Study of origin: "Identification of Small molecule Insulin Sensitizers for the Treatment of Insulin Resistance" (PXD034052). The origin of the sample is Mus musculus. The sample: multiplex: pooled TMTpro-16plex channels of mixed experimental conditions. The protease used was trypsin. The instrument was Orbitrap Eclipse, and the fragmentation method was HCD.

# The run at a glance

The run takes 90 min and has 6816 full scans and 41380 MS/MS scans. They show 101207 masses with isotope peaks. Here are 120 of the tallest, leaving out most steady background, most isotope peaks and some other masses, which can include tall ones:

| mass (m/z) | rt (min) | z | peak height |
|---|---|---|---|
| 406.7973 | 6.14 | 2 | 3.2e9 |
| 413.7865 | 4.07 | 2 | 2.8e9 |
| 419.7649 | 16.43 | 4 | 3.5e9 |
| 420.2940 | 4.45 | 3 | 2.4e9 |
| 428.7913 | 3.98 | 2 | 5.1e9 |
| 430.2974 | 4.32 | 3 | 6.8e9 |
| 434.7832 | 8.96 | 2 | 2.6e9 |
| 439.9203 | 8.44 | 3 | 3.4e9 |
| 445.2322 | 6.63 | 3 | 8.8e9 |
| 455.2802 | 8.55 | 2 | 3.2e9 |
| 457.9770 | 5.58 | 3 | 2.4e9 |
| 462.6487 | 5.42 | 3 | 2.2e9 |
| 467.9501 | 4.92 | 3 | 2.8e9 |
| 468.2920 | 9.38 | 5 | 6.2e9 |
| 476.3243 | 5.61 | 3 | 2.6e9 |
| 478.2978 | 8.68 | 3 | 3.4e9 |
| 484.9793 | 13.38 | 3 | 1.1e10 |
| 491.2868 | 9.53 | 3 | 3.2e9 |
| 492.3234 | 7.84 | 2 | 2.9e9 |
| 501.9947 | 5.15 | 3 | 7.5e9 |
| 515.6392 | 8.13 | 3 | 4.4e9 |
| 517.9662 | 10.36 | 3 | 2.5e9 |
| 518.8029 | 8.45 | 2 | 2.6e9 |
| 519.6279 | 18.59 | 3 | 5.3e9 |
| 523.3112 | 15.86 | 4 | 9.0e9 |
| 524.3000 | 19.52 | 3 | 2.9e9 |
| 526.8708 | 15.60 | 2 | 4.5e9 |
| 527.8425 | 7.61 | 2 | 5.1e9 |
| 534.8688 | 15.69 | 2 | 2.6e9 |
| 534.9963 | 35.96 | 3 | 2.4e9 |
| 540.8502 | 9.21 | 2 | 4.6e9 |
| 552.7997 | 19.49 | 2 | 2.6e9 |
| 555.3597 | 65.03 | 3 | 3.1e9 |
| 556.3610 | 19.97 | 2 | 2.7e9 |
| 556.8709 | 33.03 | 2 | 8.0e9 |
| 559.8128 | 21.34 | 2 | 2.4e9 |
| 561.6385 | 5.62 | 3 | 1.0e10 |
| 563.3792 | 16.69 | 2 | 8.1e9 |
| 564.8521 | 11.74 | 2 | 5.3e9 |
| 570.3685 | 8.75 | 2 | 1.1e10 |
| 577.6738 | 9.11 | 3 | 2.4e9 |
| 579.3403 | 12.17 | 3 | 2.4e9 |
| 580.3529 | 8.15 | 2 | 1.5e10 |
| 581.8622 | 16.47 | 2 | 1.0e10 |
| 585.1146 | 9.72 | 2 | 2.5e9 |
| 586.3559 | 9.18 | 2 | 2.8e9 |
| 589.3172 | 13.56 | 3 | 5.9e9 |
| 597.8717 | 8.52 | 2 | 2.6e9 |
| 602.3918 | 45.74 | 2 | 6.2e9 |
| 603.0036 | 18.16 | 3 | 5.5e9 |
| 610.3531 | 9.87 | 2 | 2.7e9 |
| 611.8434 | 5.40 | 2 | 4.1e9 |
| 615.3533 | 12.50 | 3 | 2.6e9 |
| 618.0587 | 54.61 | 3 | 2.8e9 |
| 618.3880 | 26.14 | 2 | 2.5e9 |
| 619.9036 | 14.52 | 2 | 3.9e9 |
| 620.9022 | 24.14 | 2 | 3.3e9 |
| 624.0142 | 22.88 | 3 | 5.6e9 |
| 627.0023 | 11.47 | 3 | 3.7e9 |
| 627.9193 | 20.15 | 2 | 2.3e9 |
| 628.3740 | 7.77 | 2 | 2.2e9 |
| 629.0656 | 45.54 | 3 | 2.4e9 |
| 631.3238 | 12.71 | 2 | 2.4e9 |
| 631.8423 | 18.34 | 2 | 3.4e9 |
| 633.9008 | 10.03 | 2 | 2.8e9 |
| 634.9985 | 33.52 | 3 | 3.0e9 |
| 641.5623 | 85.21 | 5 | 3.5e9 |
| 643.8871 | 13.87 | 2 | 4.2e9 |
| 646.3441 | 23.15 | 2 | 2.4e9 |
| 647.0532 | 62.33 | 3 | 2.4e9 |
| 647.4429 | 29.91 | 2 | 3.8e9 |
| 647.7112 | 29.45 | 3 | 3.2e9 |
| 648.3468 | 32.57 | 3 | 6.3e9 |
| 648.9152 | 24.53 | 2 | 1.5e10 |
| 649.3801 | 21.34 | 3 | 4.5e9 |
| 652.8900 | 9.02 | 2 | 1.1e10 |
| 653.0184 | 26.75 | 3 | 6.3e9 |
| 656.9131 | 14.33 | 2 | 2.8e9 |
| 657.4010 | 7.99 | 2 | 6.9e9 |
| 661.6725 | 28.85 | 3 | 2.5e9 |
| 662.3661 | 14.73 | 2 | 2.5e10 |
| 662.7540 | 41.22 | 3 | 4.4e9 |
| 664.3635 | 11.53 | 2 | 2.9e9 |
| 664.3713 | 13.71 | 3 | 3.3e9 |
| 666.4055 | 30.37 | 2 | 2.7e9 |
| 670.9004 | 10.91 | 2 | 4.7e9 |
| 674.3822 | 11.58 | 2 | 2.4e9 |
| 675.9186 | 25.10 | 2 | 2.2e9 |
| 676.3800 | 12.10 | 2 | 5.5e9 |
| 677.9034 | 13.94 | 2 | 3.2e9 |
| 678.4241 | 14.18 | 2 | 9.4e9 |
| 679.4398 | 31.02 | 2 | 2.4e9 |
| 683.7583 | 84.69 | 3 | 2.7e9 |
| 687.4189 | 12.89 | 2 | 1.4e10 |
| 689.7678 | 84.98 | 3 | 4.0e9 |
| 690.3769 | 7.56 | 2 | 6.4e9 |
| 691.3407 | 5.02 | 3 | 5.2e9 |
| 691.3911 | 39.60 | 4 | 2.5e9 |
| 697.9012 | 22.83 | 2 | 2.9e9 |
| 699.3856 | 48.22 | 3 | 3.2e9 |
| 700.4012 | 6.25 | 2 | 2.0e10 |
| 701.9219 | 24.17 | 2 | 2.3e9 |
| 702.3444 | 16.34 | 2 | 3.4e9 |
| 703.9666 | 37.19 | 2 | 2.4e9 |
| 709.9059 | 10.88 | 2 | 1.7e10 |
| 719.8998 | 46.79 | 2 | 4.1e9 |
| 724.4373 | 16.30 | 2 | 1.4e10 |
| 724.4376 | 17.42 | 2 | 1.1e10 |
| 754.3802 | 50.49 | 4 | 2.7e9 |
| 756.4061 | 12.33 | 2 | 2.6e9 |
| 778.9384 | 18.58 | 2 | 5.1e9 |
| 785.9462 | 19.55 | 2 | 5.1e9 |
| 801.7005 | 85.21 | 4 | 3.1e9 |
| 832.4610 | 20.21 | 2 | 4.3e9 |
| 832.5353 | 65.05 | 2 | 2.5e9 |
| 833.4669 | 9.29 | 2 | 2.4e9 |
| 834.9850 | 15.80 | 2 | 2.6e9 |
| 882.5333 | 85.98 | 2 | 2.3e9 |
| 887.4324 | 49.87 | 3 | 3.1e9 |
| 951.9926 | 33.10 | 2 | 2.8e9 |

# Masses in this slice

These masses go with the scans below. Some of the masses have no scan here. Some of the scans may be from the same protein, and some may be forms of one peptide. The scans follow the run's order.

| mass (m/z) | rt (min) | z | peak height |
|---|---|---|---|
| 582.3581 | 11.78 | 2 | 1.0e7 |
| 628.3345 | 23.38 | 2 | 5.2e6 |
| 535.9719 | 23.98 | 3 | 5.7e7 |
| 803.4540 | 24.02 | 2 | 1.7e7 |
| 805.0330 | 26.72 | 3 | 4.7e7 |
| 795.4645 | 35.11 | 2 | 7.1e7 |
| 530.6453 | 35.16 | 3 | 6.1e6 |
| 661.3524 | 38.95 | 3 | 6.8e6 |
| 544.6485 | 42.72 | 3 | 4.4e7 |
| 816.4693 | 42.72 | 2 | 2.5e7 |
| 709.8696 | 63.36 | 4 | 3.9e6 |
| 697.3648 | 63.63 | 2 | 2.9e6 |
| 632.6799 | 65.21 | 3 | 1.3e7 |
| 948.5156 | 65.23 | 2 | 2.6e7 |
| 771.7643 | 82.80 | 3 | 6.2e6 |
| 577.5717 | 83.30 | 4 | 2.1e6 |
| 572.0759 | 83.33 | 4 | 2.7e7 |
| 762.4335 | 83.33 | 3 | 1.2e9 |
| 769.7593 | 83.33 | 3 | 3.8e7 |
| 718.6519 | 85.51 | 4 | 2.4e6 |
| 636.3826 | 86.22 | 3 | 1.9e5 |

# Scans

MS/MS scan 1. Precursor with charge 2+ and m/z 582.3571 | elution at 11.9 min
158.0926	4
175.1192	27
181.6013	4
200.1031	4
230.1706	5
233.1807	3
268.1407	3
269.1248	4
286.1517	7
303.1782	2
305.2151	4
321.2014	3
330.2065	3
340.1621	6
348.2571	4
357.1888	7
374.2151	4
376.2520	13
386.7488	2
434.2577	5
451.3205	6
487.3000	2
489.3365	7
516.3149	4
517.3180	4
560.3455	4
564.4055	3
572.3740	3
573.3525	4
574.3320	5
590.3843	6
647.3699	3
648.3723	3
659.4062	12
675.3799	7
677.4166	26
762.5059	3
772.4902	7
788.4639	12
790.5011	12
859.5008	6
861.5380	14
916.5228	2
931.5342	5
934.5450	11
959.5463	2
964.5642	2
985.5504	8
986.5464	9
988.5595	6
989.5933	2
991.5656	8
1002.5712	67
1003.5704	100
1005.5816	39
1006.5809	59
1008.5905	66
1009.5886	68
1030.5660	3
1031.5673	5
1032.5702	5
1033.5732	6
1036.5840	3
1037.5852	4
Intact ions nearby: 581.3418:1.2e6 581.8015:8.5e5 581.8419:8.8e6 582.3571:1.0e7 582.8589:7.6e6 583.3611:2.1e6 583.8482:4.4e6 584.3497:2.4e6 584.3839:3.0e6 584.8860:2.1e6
Call: [+304.2071]-ALTSIAQR (99%)
Source protein: Cytosolic Fe-S cluster assembly factor NUBP2 (Nubp2, Q9R061)
Labelled peaks:
158.0926 → y(1)-NH3
175.1192 → y(1)
286.1517 → y(2)-NH3
303.1782 → y(2)
305.2151 → whole tag
348.2571 → a(1)
357.1888 → y(3)-NH3
374.2151 → y(3)
376.2520 → b(1)
487.3000 → y(4)
489.3365 → b(2)
572.3740 → b(3)-H2O
573.3525 → prec-H2O(2+)
574.3320 → y(5)
590.3843 → b(3)
659.4062 → b(4)-H2O
675.3799 → y(6)
677.4166 → b(4)
762.5059 → a(5)
772.4902 → b(5)-H2O
788.4639 → y(7)
790.5011 → b(5)
861.5380 → b(6)
989.5933 → b(7)

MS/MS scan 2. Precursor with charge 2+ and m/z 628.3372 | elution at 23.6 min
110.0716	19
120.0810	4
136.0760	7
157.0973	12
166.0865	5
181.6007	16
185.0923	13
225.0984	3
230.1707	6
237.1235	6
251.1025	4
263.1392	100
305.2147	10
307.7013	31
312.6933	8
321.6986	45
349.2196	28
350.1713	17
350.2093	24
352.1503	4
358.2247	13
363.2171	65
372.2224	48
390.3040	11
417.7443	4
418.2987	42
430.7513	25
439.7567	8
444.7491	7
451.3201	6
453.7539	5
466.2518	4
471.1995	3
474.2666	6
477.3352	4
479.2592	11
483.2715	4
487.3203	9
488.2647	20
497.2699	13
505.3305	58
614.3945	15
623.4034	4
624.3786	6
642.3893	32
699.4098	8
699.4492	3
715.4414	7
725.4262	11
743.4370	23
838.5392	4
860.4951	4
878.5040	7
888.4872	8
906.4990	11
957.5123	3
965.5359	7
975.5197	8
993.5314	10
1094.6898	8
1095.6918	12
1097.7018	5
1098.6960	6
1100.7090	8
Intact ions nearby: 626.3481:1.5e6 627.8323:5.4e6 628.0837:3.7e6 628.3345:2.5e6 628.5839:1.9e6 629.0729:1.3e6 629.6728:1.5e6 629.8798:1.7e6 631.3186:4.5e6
Call: [+304.2071]-LSHTYSPF (99%)
Source protein: Chitobiosyldiphosphodolichol beta-mannosyltransferase (Alg1, Q921Q3)
Labelled peaks:
110.0716 → imm H
120.0810 → imm F
136.0760 → imm Y
157.0973 → int. SP-CO
166.0865 → y(1)
185.0923 → int. SP
225.0984 → int. SH
251.1025 → int. YS
263.1392 → y(2)
305.2147 → whole tag
350.1713 → y(3)
352.1503 → int. TYS
363.2171 → b(4)-H2O(2+)
372.2224 → b(4)(2+)
390.3040 → a(1)
418.2987 → b(1)
444.7491 → b(5)-H2O(2+)
453.7539 → b(5)(2+)
477.3352 → a(2)
487.3203 → b(2)-H2O
488.2647 → b(6)-H2O(2+)
497.2699 → b(6)(2+)
505.3305 → b(2)
614.3945 → a(3)
624.3786 → b(3)-H2O
642.3893 → b(3)
715.4414 → a(4)
725.4262 → b(4)-H2O
743.4370 → b(4)
878.5040 → a(5)
888.4872 → b(5)-H2O
906.4990 → b(5)
965.5359 → a(6)
975.5197 → b(6)-H2O
993.5314 → b(6)

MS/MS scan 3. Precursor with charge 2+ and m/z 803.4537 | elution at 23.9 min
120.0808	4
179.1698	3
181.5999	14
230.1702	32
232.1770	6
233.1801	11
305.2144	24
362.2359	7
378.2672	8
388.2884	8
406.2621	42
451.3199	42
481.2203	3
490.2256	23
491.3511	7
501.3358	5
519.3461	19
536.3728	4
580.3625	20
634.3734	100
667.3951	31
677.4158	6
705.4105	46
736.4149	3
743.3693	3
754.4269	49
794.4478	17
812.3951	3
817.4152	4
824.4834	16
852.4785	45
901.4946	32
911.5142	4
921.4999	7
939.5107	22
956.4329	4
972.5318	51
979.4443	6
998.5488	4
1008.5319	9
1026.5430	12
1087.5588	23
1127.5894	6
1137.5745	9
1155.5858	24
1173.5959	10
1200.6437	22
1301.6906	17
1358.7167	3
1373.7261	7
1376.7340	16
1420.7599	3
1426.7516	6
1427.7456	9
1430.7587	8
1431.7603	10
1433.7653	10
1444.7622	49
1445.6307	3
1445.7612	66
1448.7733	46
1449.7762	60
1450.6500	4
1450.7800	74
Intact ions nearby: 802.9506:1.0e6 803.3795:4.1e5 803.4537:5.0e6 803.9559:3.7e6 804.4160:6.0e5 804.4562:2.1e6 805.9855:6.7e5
Call: [+304.2071]-TLDAFSSEK[+304.2071] (99%)
Source protein: Serine/threonine-protein phosphatase CPPED1 (Cpped1, Q8BFS6)
Labelled peaks:
120.0808 → imm F
305.2144 → whole tag
378.2672 → a(1)
406.2621 → b(1)
451.3199 → y(1)
491.3511 → a(2)
501.3358 → b(2)-H2O
519.3461 → b(2)
580.3625 → y(2)
634.3734 → b(3)
667.3951 → y(3)
677.4158 → a(4)
705.4105 → b(4)
736.4149 → y(4)-H2O
754.4269 → y(4)
794.4478 → prec-H2O(2+)
824.4834 → a(5)
852.4785 → b(5)
901.4946 → y(5)
911.5142 → a(6)
921.4999 → b(6)-H2O
939.5107 → b(6)
972.5318 → y(6)
998.5488 → a(7)
1008.5319 → b(7)-H2O
1026.5430 → b(7)
1087.5588 → y(7)
1127.5894 → a(8)
1137.5745 → b(8)-H2O
1155.5858 → b(8)
1200.6437 → y(8)

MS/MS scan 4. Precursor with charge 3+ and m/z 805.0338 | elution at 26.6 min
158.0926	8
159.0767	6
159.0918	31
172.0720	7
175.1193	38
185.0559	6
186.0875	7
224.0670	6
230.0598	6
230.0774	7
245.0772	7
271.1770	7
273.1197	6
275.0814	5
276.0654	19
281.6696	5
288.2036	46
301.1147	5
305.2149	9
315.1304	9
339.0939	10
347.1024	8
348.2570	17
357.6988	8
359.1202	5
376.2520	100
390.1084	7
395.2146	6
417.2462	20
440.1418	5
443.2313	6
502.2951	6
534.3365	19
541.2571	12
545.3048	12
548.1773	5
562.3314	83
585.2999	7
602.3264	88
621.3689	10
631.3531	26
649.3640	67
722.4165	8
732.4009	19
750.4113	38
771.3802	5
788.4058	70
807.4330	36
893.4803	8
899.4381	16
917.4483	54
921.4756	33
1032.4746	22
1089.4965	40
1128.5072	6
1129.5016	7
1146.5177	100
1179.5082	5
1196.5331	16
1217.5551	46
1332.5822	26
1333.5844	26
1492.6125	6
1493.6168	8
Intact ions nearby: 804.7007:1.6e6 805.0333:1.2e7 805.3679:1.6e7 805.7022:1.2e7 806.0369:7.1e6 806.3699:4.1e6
Call: [+304.2071]-AWSTGNC[+57.0215]DAGGDEWGQEIR (99%)
Source protein: Serine/threonine-protein phosphatase CPPED1 (Cpped1, Q8BFS6)
Labelled peaks:
158.0926 → y(1)-NH3
159.0767 → int. TG
159.0918 → imm W
172.0720 → int. GN
175.1193 → y(1)
186.0875 → int. GQ
230.0774 → int. GGD
245.0772 → int. DE
271.1770 → y(2)-NH3
273.1197 → int. TGN
275.0814 → int. NC[+57.0215]
276.0654 → int. C[+57.0215]D
288.2036 → y(2)
301.1147 → int. DAGG
305.2149 → whole tag
315.1304 → int. GQE
347.1024 → int. C[+57.0215]DA
348.2570 → a(1)
359.1202 → int. GGDE
376.2520 → b(1)
390.1084 → int. NC[+57.0215]D
417.2462 → y(3)
534.3365 → a(2)
545.3048 → y(4)
562.3314 → b(2)
585.2999 → y(5)-NH3
602.3264 → y(5)
621.3689 → a(3)
631.3531 → b(3)-H2O
649.3640 → b(3)
722.4165 → a(4)
732.4009 → b(4)-H2O
750.4113 → b(4)
771.3802 → y(6)-NH3
788.4058 → y(6)
807.4330 → b(5)
893.4803 → a(6)
899.4381 → y(7)-H2O
917.4483 → y(7)
921.4756 → b(6)
1032.4746 → y(8)
1089.4965 → y(9)
1128.5072 → y(10)-H2O
1129.5016 → y(10)-NH3
1146.5177 → y(10)
1179.5082 → b(8)-NH3
1196.5331 → b(8)
1217.5551 → y(11)
1332.5822 → y(12)
1333.5844 → y(12) iso1
1492.6125 → y(13)
1493.6168 → y(13) iso1

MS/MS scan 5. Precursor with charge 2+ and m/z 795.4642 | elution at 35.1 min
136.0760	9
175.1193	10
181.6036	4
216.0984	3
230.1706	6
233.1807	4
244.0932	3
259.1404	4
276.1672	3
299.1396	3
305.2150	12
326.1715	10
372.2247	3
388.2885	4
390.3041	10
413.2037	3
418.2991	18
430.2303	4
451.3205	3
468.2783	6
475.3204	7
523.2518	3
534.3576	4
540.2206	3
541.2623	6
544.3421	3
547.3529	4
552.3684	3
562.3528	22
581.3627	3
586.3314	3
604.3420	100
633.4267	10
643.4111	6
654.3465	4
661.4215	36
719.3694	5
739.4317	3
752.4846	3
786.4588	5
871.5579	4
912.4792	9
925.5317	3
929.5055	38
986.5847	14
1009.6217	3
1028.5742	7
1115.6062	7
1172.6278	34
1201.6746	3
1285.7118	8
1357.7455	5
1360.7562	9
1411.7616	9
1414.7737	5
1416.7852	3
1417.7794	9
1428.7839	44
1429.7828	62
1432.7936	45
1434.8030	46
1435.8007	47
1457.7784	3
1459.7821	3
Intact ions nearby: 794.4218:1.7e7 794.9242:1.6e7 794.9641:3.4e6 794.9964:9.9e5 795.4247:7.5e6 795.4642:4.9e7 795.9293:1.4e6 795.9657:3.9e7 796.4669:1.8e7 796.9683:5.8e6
Call: [+304.2071]-LGSVPLDSQLTR (99%)
Source protein: Cytosolic Fe-S cluster assembly factor NUBP2 (Nubp2, Q9R061)
Labelled peaks:
175.1193 → y(1)
216.0984 → int. SQ
259.1404 → y(2)-NH3
276.1672 → y(2)
305.2150 → whole tag
326.1715 → int. PLD
372.2247 → y(3)-NH3
390.3041 → a(1)
413.2037 → int. PLDS
418.2991 → b(1)
430.2303 → int. SQLT
475.3204 → b(2)
534.3576 → a(3)
541.2623 → int. PLDSQ
544.3421 → b(3)-H2O
562.3528 → b(3)
586.3314 → y(5)-H2O
604.3420 → y(5)
633.4267 → a(4)
643.4111 → b(4)-H2O
654.3465 → int. PLDSQL
661.4215 → b(4)
719.3694 → y(6)
786.4588 → prec-H2O(2+)
871.5579 → b(6)
912.4792 → y(8)-NH3
929.5055 → y(8)
986.5847 → b(7)
1028.5742 → y(9)
1115.6062 → y(10)
1172.6278 → y(11)
1201.6746 → b(9)

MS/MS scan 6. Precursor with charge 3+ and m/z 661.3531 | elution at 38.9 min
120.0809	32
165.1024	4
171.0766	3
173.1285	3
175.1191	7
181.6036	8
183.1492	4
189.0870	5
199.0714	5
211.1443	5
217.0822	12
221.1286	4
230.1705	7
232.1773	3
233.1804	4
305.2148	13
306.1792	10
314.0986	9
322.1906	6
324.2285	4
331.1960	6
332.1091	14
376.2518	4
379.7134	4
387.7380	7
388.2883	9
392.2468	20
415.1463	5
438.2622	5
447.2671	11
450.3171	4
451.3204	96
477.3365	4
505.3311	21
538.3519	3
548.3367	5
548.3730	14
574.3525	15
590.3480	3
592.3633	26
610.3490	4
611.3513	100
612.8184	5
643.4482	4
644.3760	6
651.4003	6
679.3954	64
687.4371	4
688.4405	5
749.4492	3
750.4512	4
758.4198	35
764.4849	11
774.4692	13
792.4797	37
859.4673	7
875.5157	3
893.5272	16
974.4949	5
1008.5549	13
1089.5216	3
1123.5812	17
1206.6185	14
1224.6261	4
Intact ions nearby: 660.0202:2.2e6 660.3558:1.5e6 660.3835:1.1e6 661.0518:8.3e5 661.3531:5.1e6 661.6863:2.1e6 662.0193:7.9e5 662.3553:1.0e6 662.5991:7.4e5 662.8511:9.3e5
Call: [+304.2071]-SISSLTDDTFC[+57.0215]K[+304.2071] (99%)
Source protein: Mimecan (Ogn, Q62000)
Labelled peaks:
120.0809 → imm F
189.0870 → int. TD-CO
199.0714 → int. TD-H2O
217.0822 → int. TD
305.2148 → whole tag
306.1792 → y(2)(2+)
314.0986 → int. TDD-H2O
332.1091 → int. TDD
379.7134 → y(3)(2+)
392.2468 → b(1)
451.3204 → y(1)
477.3365 → a(2)
505.3311 → b(2)
574.3525 → b(3)-H2O
592.3633 → b(3)
611.3513 → y(2)
651.4003 → a(4)
679.3954 → b(4)
758.4198 → y(3)
764.4849 → a(5)
774.4692 → b(5)-H2O
792.4797 → b(5)
859.4673 → y(4)
875.5157 → b(6)-H2O
893.5272 → b(6)
974.4949 → y(5)
1008.5549 → b(7)
1089.5216 → y(6)
1123.5812 → b(8)
1206.6185 → b(9)-H2O
1224.6261 → b(9)

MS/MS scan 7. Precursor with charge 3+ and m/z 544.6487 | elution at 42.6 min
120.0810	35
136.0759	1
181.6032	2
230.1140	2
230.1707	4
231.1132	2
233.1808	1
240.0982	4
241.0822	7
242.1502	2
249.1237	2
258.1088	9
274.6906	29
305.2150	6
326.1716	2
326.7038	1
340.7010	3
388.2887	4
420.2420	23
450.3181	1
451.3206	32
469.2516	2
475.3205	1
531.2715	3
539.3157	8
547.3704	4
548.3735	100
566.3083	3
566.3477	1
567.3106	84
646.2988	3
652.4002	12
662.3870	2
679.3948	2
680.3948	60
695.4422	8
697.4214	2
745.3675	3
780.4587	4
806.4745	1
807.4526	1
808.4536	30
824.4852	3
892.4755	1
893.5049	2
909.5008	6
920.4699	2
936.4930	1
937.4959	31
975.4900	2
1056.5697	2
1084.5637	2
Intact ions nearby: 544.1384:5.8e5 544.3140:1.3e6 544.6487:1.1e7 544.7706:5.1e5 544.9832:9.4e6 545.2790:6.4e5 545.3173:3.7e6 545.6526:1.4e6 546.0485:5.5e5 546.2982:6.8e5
Call: [+304.2071]-DFIQEFPK[+304.2071] (99%)
Source protein: Cytosolic Fe-S cluster assembly factor NUBP2 (Nubp2, Q9R061)
Labelled peaks:
120.0810 → imm F
230.1140 → int. QE-CO
240.0982 → int. QE-H2O
242.1502 → int. IQ
258.1088 → int. QE
274.6906 → y(2)(2+)
305.2150 → whole tag
420.2420 → b(1)
451.3206 → y(1)
539.3157 → a(2)
548.3735 → y(2)
567.3106 → b(2)
652.4002 → a(3)
662.3870 → b(3)-H2O
680.3948 → b(3)
695.4422 → y(3)
780.4587 → a(4)
806.4745 → y(4)-H2O
807.4526 → y(4)-NH3
808.4536 → b(4)
824.4852 → y(4)
909.5008 → a(5)
920.4699 → b(5)-NH3
937.4959 → b(5)
1056.5697 → a(6)
1084.5637 → b(6)

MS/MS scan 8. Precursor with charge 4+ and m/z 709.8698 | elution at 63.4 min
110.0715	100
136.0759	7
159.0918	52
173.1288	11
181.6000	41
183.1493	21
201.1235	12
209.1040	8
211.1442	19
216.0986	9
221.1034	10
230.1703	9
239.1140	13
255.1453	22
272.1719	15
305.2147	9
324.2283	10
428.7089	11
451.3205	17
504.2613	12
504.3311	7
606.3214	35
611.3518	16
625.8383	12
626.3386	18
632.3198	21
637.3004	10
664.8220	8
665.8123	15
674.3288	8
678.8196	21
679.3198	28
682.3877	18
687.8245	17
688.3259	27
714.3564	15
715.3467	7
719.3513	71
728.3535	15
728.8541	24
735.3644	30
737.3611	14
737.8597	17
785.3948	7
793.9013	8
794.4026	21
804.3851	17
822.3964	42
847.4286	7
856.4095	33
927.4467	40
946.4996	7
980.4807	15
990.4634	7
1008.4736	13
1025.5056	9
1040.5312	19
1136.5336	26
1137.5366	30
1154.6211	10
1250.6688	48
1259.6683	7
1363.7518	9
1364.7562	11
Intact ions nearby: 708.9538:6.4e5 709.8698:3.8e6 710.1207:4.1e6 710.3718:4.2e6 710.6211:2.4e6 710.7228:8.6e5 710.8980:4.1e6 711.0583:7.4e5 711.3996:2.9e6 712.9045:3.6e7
Call: [+304.2071]-WDESWQHTVLPLLAHSQMTPR (99%)
Source protein: Chitobiosyldiphosphodolichol beta-mannosyltransferase (Alg1, Q921Q3)
Labelled peaks:
110.0715 → imm H
159.0918 → imm W
173.1288 → int. TV-CO
183.1493 → int. LP-CO
201.1235 → int. TV
209.1040 → int. AH
211.1442 → int. LP
216.0986 → int. SQ
221.1034 → int. HT-H2O
239.1140 → int. HT
255.1453 → y(2)-NH3
272.1719 → y(2)
305.2147 → whole tag
324.2283 → int. LPL
428.7089 → y(7)(2+)
504.2613 → y(4)
606.3214 → b(2)
625.8383 → y(11)(2+)
626.3386 → y(11)(2+) iso1
632.3198 → y(5)
637.3004 → b(7)(2+)
678.8196 → b(8)-H2O(2+)
679.3198 → b(8)-H2O(2+) iso1
687.8245 → b(8)(2+)
688.3259 → b(8)(2+) iso1
719.3513 → y(6)
728.3535 → b(9)-H2O(2+)
728.8541 → b(9)-H2O(2+) iso1
735.3644 → b(3)
737.3611 → b(9)(2+)
737.8597 → b(9)(2+) iso1
785.3948 → b(10)-NH3(2+)
793.9013 → b(10)(2+)
794.4026 → a(4)
804.3851 → b(4)-H2O
822.3964 → b(4)
856.4095 → y(7)
927.4467 → y(8)
946.4996 → b(13)-H2O(2+)
980.4807 → a(5)
990.4634 → b(5)-H2O
1008.4736 → b(5)
1040.5312 → y(9)
1136.5336 → b(6)
1137.5366 → b(6) iso1
1250.6688 → y(11)
1363.7518 → y(12)
1364.7562 → y(12) iso1

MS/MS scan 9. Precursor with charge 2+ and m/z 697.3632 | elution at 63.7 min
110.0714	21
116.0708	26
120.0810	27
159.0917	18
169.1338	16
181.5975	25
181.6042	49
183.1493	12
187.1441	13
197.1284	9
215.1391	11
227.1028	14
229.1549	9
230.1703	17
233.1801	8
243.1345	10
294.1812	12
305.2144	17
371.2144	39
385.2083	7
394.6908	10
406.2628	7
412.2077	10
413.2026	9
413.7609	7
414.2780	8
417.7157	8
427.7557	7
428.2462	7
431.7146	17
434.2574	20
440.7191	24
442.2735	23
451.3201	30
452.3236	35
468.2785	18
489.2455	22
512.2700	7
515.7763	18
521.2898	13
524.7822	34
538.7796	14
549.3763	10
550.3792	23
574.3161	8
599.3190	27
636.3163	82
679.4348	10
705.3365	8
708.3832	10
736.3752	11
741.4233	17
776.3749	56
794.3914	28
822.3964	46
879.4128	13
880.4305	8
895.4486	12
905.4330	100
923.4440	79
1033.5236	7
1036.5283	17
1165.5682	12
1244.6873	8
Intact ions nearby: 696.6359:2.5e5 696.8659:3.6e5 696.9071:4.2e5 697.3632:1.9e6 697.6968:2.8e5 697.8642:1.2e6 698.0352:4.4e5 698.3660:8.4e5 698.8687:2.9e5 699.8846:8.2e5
Call: [+304.2071]-ESDWTIELP (99%)
Source protein: Branched-chain-amino-acid aminotransferase, cytosolic (Bcat1, P24288)
Labelled peaks:
116.0708 → y(1)
159.0917 → imm W
229.1549 → y(2)
305.2144 → whole tag
406.2628 → a(1)
434.2574 → b(1)
521.2898 → b(2)
636.3163 → b(3)
822.3964 → b(4)
895.4486 → a(5)
905.4330 → b(5)-H2O
923.4440 → b(5)
1036.5283 → b(6)
1165.5682 → b(7)

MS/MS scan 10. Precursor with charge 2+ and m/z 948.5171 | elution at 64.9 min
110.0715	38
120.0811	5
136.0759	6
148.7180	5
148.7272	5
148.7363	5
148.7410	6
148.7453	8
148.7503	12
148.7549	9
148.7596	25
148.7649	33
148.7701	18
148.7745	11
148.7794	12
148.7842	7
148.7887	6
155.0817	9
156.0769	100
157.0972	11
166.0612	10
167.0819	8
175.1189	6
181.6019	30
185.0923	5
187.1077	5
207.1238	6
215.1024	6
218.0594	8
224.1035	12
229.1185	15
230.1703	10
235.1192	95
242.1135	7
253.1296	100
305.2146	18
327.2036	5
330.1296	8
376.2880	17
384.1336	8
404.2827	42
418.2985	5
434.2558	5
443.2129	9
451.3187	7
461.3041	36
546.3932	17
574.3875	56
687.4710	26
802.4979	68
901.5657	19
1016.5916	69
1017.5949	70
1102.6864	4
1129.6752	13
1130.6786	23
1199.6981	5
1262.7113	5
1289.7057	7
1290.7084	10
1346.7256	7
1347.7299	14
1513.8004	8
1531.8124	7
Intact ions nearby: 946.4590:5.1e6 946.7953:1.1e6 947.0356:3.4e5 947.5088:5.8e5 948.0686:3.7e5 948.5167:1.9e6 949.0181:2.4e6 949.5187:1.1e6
Call: [+304.2071]-VGILDVDLC[+57.0215]GPSIPH (99%)
Source protein: Cytosolic Fe-S cluster assembly factor NUBP2 (Nubp2, Q9R061)
Labelled peaks:
110.0715 → imm H
155.0817 → int. GP
156.0769 → y(1)
157.0972 → int. PS-CO
167.0819 → int. PS-H2O
185.0923 → int. PS
187.1077 → int. DV-CO
215.1024 → int. DV
218.0594 → int. C[+57.0215]G
224.1035 → int. GPS-H2O
229.1185 → int. LD
235.1192 → y(2)-H2O
242.1135 → int. GPS
253.1296 → y(2)
305.2146 → whole tag
330.1296 → int. DVD
376.2880 → a(1)
404.2827 → b(1)
443.2129 → int. LDVD
461.3041 → b(2)
546.3932 → a(3)
574.3875 → b(3)
687.4710 → b(4)
802.4979 → b(5)
901.5657 → b(6)
1016.5916 → b(7)
1017.5949 → b(7) iso1
1129.6752 → b(8)
1289.7057 → b(9)
1290.7084 → b(9) iso1
1346.7256 → b(10)

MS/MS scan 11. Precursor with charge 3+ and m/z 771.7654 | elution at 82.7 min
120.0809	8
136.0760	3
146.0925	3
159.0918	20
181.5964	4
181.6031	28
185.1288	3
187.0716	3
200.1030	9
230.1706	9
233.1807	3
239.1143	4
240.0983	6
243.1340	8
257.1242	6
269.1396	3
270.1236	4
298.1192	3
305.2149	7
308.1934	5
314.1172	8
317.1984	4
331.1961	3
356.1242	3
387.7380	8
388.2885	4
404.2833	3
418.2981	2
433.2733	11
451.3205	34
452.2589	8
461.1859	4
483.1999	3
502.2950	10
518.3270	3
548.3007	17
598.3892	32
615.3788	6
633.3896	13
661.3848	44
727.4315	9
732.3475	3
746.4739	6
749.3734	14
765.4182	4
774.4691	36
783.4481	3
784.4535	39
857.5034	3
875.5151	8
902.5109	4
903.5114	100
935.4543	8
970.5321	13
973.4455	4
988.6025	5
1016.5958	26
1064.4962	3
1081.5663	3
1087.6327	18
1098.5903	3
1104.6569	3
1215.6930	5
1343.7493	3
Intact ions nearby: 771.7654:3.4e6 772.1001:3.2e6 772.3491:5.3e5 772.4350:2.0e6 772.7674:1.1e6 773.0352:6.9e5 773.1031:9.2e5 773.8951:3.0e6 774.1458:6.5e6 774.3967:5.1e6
Call: [+304.2071]-QS[+27.9949]ILELAQQWGEFK[+304.2071] (85%)
Source protein: Branched-chain-amino-acid aminotransferase, cytosolic (Bcat1, P24288)
Labelled peaks:
120.0809 → imm F
159.0918 → imm W
185.1288 → int. LA
187.0716 → int. GE
200.1030 → int. AQ
243.1340 → int. LE
257.1242 → int. QQ
305.2149 → whole tag
433.2733 → b(1)
451.3205 → y(1)
548.3007 → b(2)
598.3892 → y(2)
633.3896 → a(3)
661.3848 → b(3)
727.4315 → y(3)
746.4739 → a(4)
774.4691 → b(4)
784.4535 → y(4)
875.5151 → a(5)
903.5114 → b(5)
970.5321 → y(5)
988.6025 → a(6)
1016.5958 → b(6)
1081.5663 → y(6)-NH3
1087.6327 → b(7)
1098.5903 → y(6)
1215.6930 → b(8)
1343.7493 → b(9)

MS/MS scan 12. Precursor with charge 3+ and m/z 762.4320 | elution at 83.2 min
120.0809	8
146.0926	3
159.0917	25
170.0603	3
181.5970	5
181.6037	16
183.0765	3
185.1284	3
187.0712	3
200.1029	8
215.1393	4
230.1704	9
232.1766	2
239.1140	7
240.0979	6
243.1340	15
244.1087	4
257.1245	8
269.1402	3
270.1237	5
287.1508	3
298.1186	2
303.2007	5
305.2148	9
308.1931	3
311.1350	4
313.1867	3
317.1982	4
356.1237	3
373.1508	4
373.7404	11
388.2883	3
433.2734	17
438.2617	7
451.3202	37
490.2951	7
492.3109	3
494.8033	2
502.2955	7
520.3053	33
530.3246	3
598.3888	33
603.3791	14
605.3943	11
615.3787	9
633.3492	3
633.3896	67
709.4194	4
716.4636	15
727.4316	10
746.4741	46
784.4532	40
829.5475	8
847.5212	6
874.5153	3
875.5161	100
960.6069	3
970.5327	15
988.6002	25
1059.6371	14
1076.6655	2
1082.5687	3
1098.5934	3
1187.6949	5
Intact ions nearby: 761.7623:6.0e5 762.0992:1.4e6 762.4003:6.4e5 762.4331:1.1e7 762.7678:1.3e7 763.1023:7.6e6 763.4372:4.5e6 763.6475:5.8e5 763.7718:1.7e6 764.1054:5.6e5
Relative to scan 11, this peptide measures about 28.00 Da lighter. Recurring here: scan 11's b(1), y(1), y(2), y(3), y(4), y(5) and y(6). Shifted by that mass: that scan's b(2) to 520.3053, b(3) to 633.3896, b(4) to 746.4741, b(5) to 875.5161, b(6) to 988.6002.
Call: [+304.2071]-QSILELAQQWGEFK[+304.2071] (99%)
Source protein: Branched-chain-amino-acid aminotransferase, cytosolic (Bcat1, P24288)
Labelled peaks:
120.0809 → imm F
159.0917 → imm W
185.1284 → int. LA
187.0712 → int. GE
200.1029 → int. AQ
215.1393 → int. LE-CO
243.1340 → int. LE
244.1087 → int. WG
257.1245 → int. QQ
305.2148 → whole tag
313.1867 → int. LAQ
373.1508 → int. WGE
433.2734 → b(1)
451.3202 → y(1)
492.3109 → a(2)
502.2955 → b(2)-H2O
520.3053 → b(2)
598.3888 → y(2)
605.3943 → a(3)
615.3787 → b(3)-H2O
633.3896 → b(3)
709.4194 → y(3)-H2O
727.4316 → y(3)
746.4741 → b(4)
784.4532 → y(4)
847.5212 → a(5)
875.5161 → b(5)
960.6069 → a(6)
970.5327 → y(5)
988.6002 → b(6)
1059.6371 → b(7)
1098.5934 → y(6)
1187.6949 → b(8)

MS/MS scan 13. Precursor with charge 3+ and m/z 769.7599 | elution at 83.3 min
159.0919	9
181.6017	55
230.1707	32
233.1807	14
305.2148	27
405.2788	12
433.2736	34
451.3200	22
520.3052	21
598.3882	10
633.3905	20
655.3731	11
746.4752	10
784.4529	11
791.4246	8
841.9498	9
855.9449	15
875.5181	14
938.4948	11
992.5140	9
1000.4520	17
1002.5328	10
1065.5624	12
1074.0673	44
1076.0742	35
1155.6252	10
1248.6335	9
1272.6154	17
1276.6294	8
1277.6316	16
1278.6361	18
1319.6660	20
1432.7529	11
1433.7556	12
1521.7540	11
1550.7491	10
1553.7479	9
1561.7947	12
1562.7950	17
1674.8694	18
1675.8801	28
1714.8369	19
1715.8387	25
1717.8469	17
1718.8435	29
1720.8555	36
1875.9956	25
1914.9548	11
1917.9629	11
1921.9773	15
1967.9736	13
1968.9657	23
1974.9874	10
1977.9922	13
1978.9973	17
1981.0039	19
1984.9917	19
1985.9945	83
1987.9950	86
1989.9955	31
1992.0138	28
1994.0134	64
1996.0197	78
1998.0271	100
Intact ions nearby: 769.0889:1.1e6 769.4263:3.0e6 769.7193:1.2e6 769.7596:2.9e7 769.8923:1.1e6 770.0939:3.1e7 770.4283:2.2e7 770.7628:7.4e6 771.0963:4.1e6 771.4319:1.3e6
Compared with scan 12, this peptide measures about 21.98 Da heavier. Shared peaks include scan 12's b(1), b(2), b(3), b(4), b(5), y(1) and y(2). Moved by the same mass: scan 12's y(5) to 992.5140.
Call: [+304.2071]-QSILELAQQWGEFK[+304.2071], carrying a sodium ion in place of a proton (+21.982 Da) at an undetermined site (90%)
Source protein: Branched-chain-amino-acid aminotransferase, cytosolic (Bcat1, P24288)
Labelled peaks:
159.0919 → imm W
305.2148 → whole tag
405.2788 → a(1)
433.2736 → b(1)
451.3200 → y(1)
520.3052 → b(2)
598.3882 → y(2)
633.3905 → b(3)
746.4752 → b(4)
875.5181 → b(5)
992.5140 → y(5)
1248.6335 → y(7)
1319.6660 → y(8)
1432.7529 → y(9)
1433.7556 → y(9) iso1
1561.7947 → y(10)
1562.7950 → y(10) iso1
1674.8694 → y(11)
1675.8801 → y(11) iso1

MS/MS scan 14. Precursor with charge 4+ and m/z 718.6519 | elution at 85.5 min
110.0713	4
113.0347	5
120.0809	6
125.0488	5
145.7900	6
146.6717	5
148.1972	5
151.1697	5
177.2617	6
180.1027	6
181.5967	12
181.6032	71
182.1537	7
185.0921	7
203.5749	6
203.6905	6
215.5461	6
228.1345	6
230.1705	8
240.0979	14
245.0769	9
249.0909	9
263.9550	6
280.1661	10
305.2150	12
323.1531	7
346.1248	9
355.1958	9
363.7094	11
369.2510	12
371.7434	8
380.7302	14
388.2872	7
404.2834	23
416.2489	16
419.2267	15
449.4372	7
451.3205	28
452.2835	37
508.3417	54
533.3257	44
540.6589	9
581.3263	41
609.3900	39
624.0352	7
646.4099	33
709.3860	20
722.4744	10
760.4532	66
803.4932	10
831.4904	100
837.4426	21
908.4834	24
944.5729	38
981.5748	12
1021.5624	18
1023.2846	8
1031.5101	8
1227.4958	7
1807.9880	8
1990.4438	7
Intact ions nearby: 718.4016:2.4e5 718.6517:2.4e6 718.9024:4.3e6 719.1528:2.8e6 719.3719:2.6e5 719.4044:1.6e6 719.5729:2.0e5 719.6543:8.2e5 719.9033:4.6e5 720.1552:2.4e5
Call: [+304.2071]-FEQQALTGDSLPSLVC[+57.0215]VITGK[+304.2071] (99%)
Source protein: Chitobiosyldiphosphodolichol beta-mannosyltransferase (Alg1, Q921Q3)
Labelled peaks:
120.0809 → imm F
305.2150 → whole tag
451.3205 → y(1)
452.2835 → b(1)
508.3417 → y(2)
581.3263 → b(2)
609.3900 → y(3)
709.3860 → b(3)
722.4744 → y(4)
837.4426 → b(4)
908.4834 → b(5)
981.5748 → y(6)
1021.5624 → b(6)

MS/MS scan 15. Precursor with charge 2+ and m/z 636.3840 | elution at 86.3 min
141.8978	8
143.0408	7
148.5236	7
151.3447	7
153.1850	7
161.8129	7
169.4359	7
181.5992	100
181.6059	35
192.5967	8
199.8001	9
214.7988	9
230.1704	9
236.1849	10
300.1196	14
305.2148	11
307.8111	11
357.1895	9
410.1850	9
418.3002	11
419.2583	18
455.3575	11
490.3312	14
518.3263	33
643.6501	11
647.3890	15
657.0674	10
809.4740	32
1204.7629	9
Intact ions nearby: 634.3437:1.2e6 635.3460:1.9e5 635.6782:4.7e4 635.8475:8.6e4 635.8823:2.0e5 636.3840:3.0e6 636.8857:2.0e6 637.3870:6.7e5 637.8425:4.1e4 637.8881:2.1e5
Call: none found

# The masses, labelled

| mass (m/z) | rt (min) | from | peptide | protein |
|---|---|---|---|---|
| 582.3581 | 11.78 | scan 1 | [+304.2071]-ALTSIAQR | Nubp2 |
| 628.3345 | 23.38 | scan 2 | [+304.2071]-LSHTYSPF | Alg1 |
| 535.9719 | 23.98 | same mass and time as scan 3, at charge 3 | [+304.2071]-TLDAFSSEK[+304.2071] | Cpped1 |
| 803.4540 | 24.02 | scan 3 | [+304.2071]-TLDAFSSEK[+304.2071] | Cpped1 |
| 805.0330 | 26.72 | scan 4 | [+304.2071]-AWSTGNC[+57.0215]DAGGDEWGQEIR | Cpped1 |
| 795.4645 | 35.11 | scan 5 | [+304.2071]-LGSVPLDSQLTR | Nubp2 |
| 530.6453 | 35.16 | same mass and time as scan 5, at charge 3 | [+304.2071]-LGSVPLDSQLTR | Nubp2 |
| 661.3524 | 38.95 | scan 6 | [+304.2071]-SISSLTDDTFC[+57.0215]K[+304.2071] | Ogn |
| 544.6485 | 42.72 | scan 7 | [+304.2071]-DFIQEFPK[+304.2071] | Nubp2 |
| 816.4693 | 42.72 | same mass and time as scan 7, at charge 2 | [+304.2071]-DFIQEFPK[+304.2071] | Nubp2 |
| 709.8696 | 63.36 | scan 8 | [+304.2071]-WDESWQHTVLPLLAHSQMTPR | Alg1 |
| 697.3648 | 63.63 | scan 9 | [+304.2071]-ESDWTIELP | Bcat1 |
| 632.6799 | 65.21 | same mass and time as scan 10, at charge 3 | [+304.2071]-VGILDVDLC[+57.0215]GPSIPH | Nubp2 |
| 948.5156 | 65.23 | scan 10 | [+304.2071]-VGILDVDLC[+57.0215]GPSIPH | Nubp2 |
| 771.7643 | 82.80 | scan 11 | [+304.2071]-QS[+27.9949]ILELAQQWGEFK[+304.2071] | Bcat1 |
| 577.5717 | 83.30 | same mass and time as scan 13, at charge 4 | [+304.2071]-QSILELAQQWGEFK[+304.2071] plus a sodium ion in place of a proton (+21.982 Da), site not determined | Bcat1 |
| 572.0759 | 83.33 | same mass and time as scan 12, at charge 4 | [+304.2071]-QSILELAQQWGEFK[+304.2071] | Bcat1 |
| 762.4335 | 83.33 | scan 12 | [+304.2071]-QSILELAQQWGEFK[+304.2071] | Bcat1 |
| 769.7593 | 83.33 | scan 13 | [+304.2071]-QSILELAQQWGEFK[+304.2071], carrying a sodium ion in place of a proton (+21.982 Da) at an undetermined site | Bcat1 |
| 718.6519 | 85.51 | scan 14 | [+304.2071]-FEQQALTGDSLPSLVC[+57.0215]VITGK[+304.2071] | Alg1 |
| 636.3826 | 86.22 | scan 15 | unassigned | - |

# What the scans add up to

- Scans 1, 5, 7 and 10: 4 peptides of Cytosolic Fe-S cluster assembly factor NUBP2 (Nubp2, Q9R061). These scans cover residues 50-64, 227-238, 245-252 and 258-265 of its 275 residues.
- Scans 2, 8 and 14: 3 peptides of Chitobiosyldiphosphodolichol beta-mannosyltransferase (Alg1, Q921Q3). These scans cover residues 237-244, 302-322 and 449-469 of its 482 residues.
- Scans 3 and 4: 2 peptides of Serine/threonine-protein phosphatase CPPED1 (Cpped1, Q8BFS6). These scans cover residues 17-25 and 48-66 of its 312 residues.
- Scans 9, 11, 12 and 13: 2 peptides of Branched-chain-amino-acid aminotransferase, cytosolic (Bcat1, P24288). These scans cover residues 292-305 and 378-386 of its 386 residues.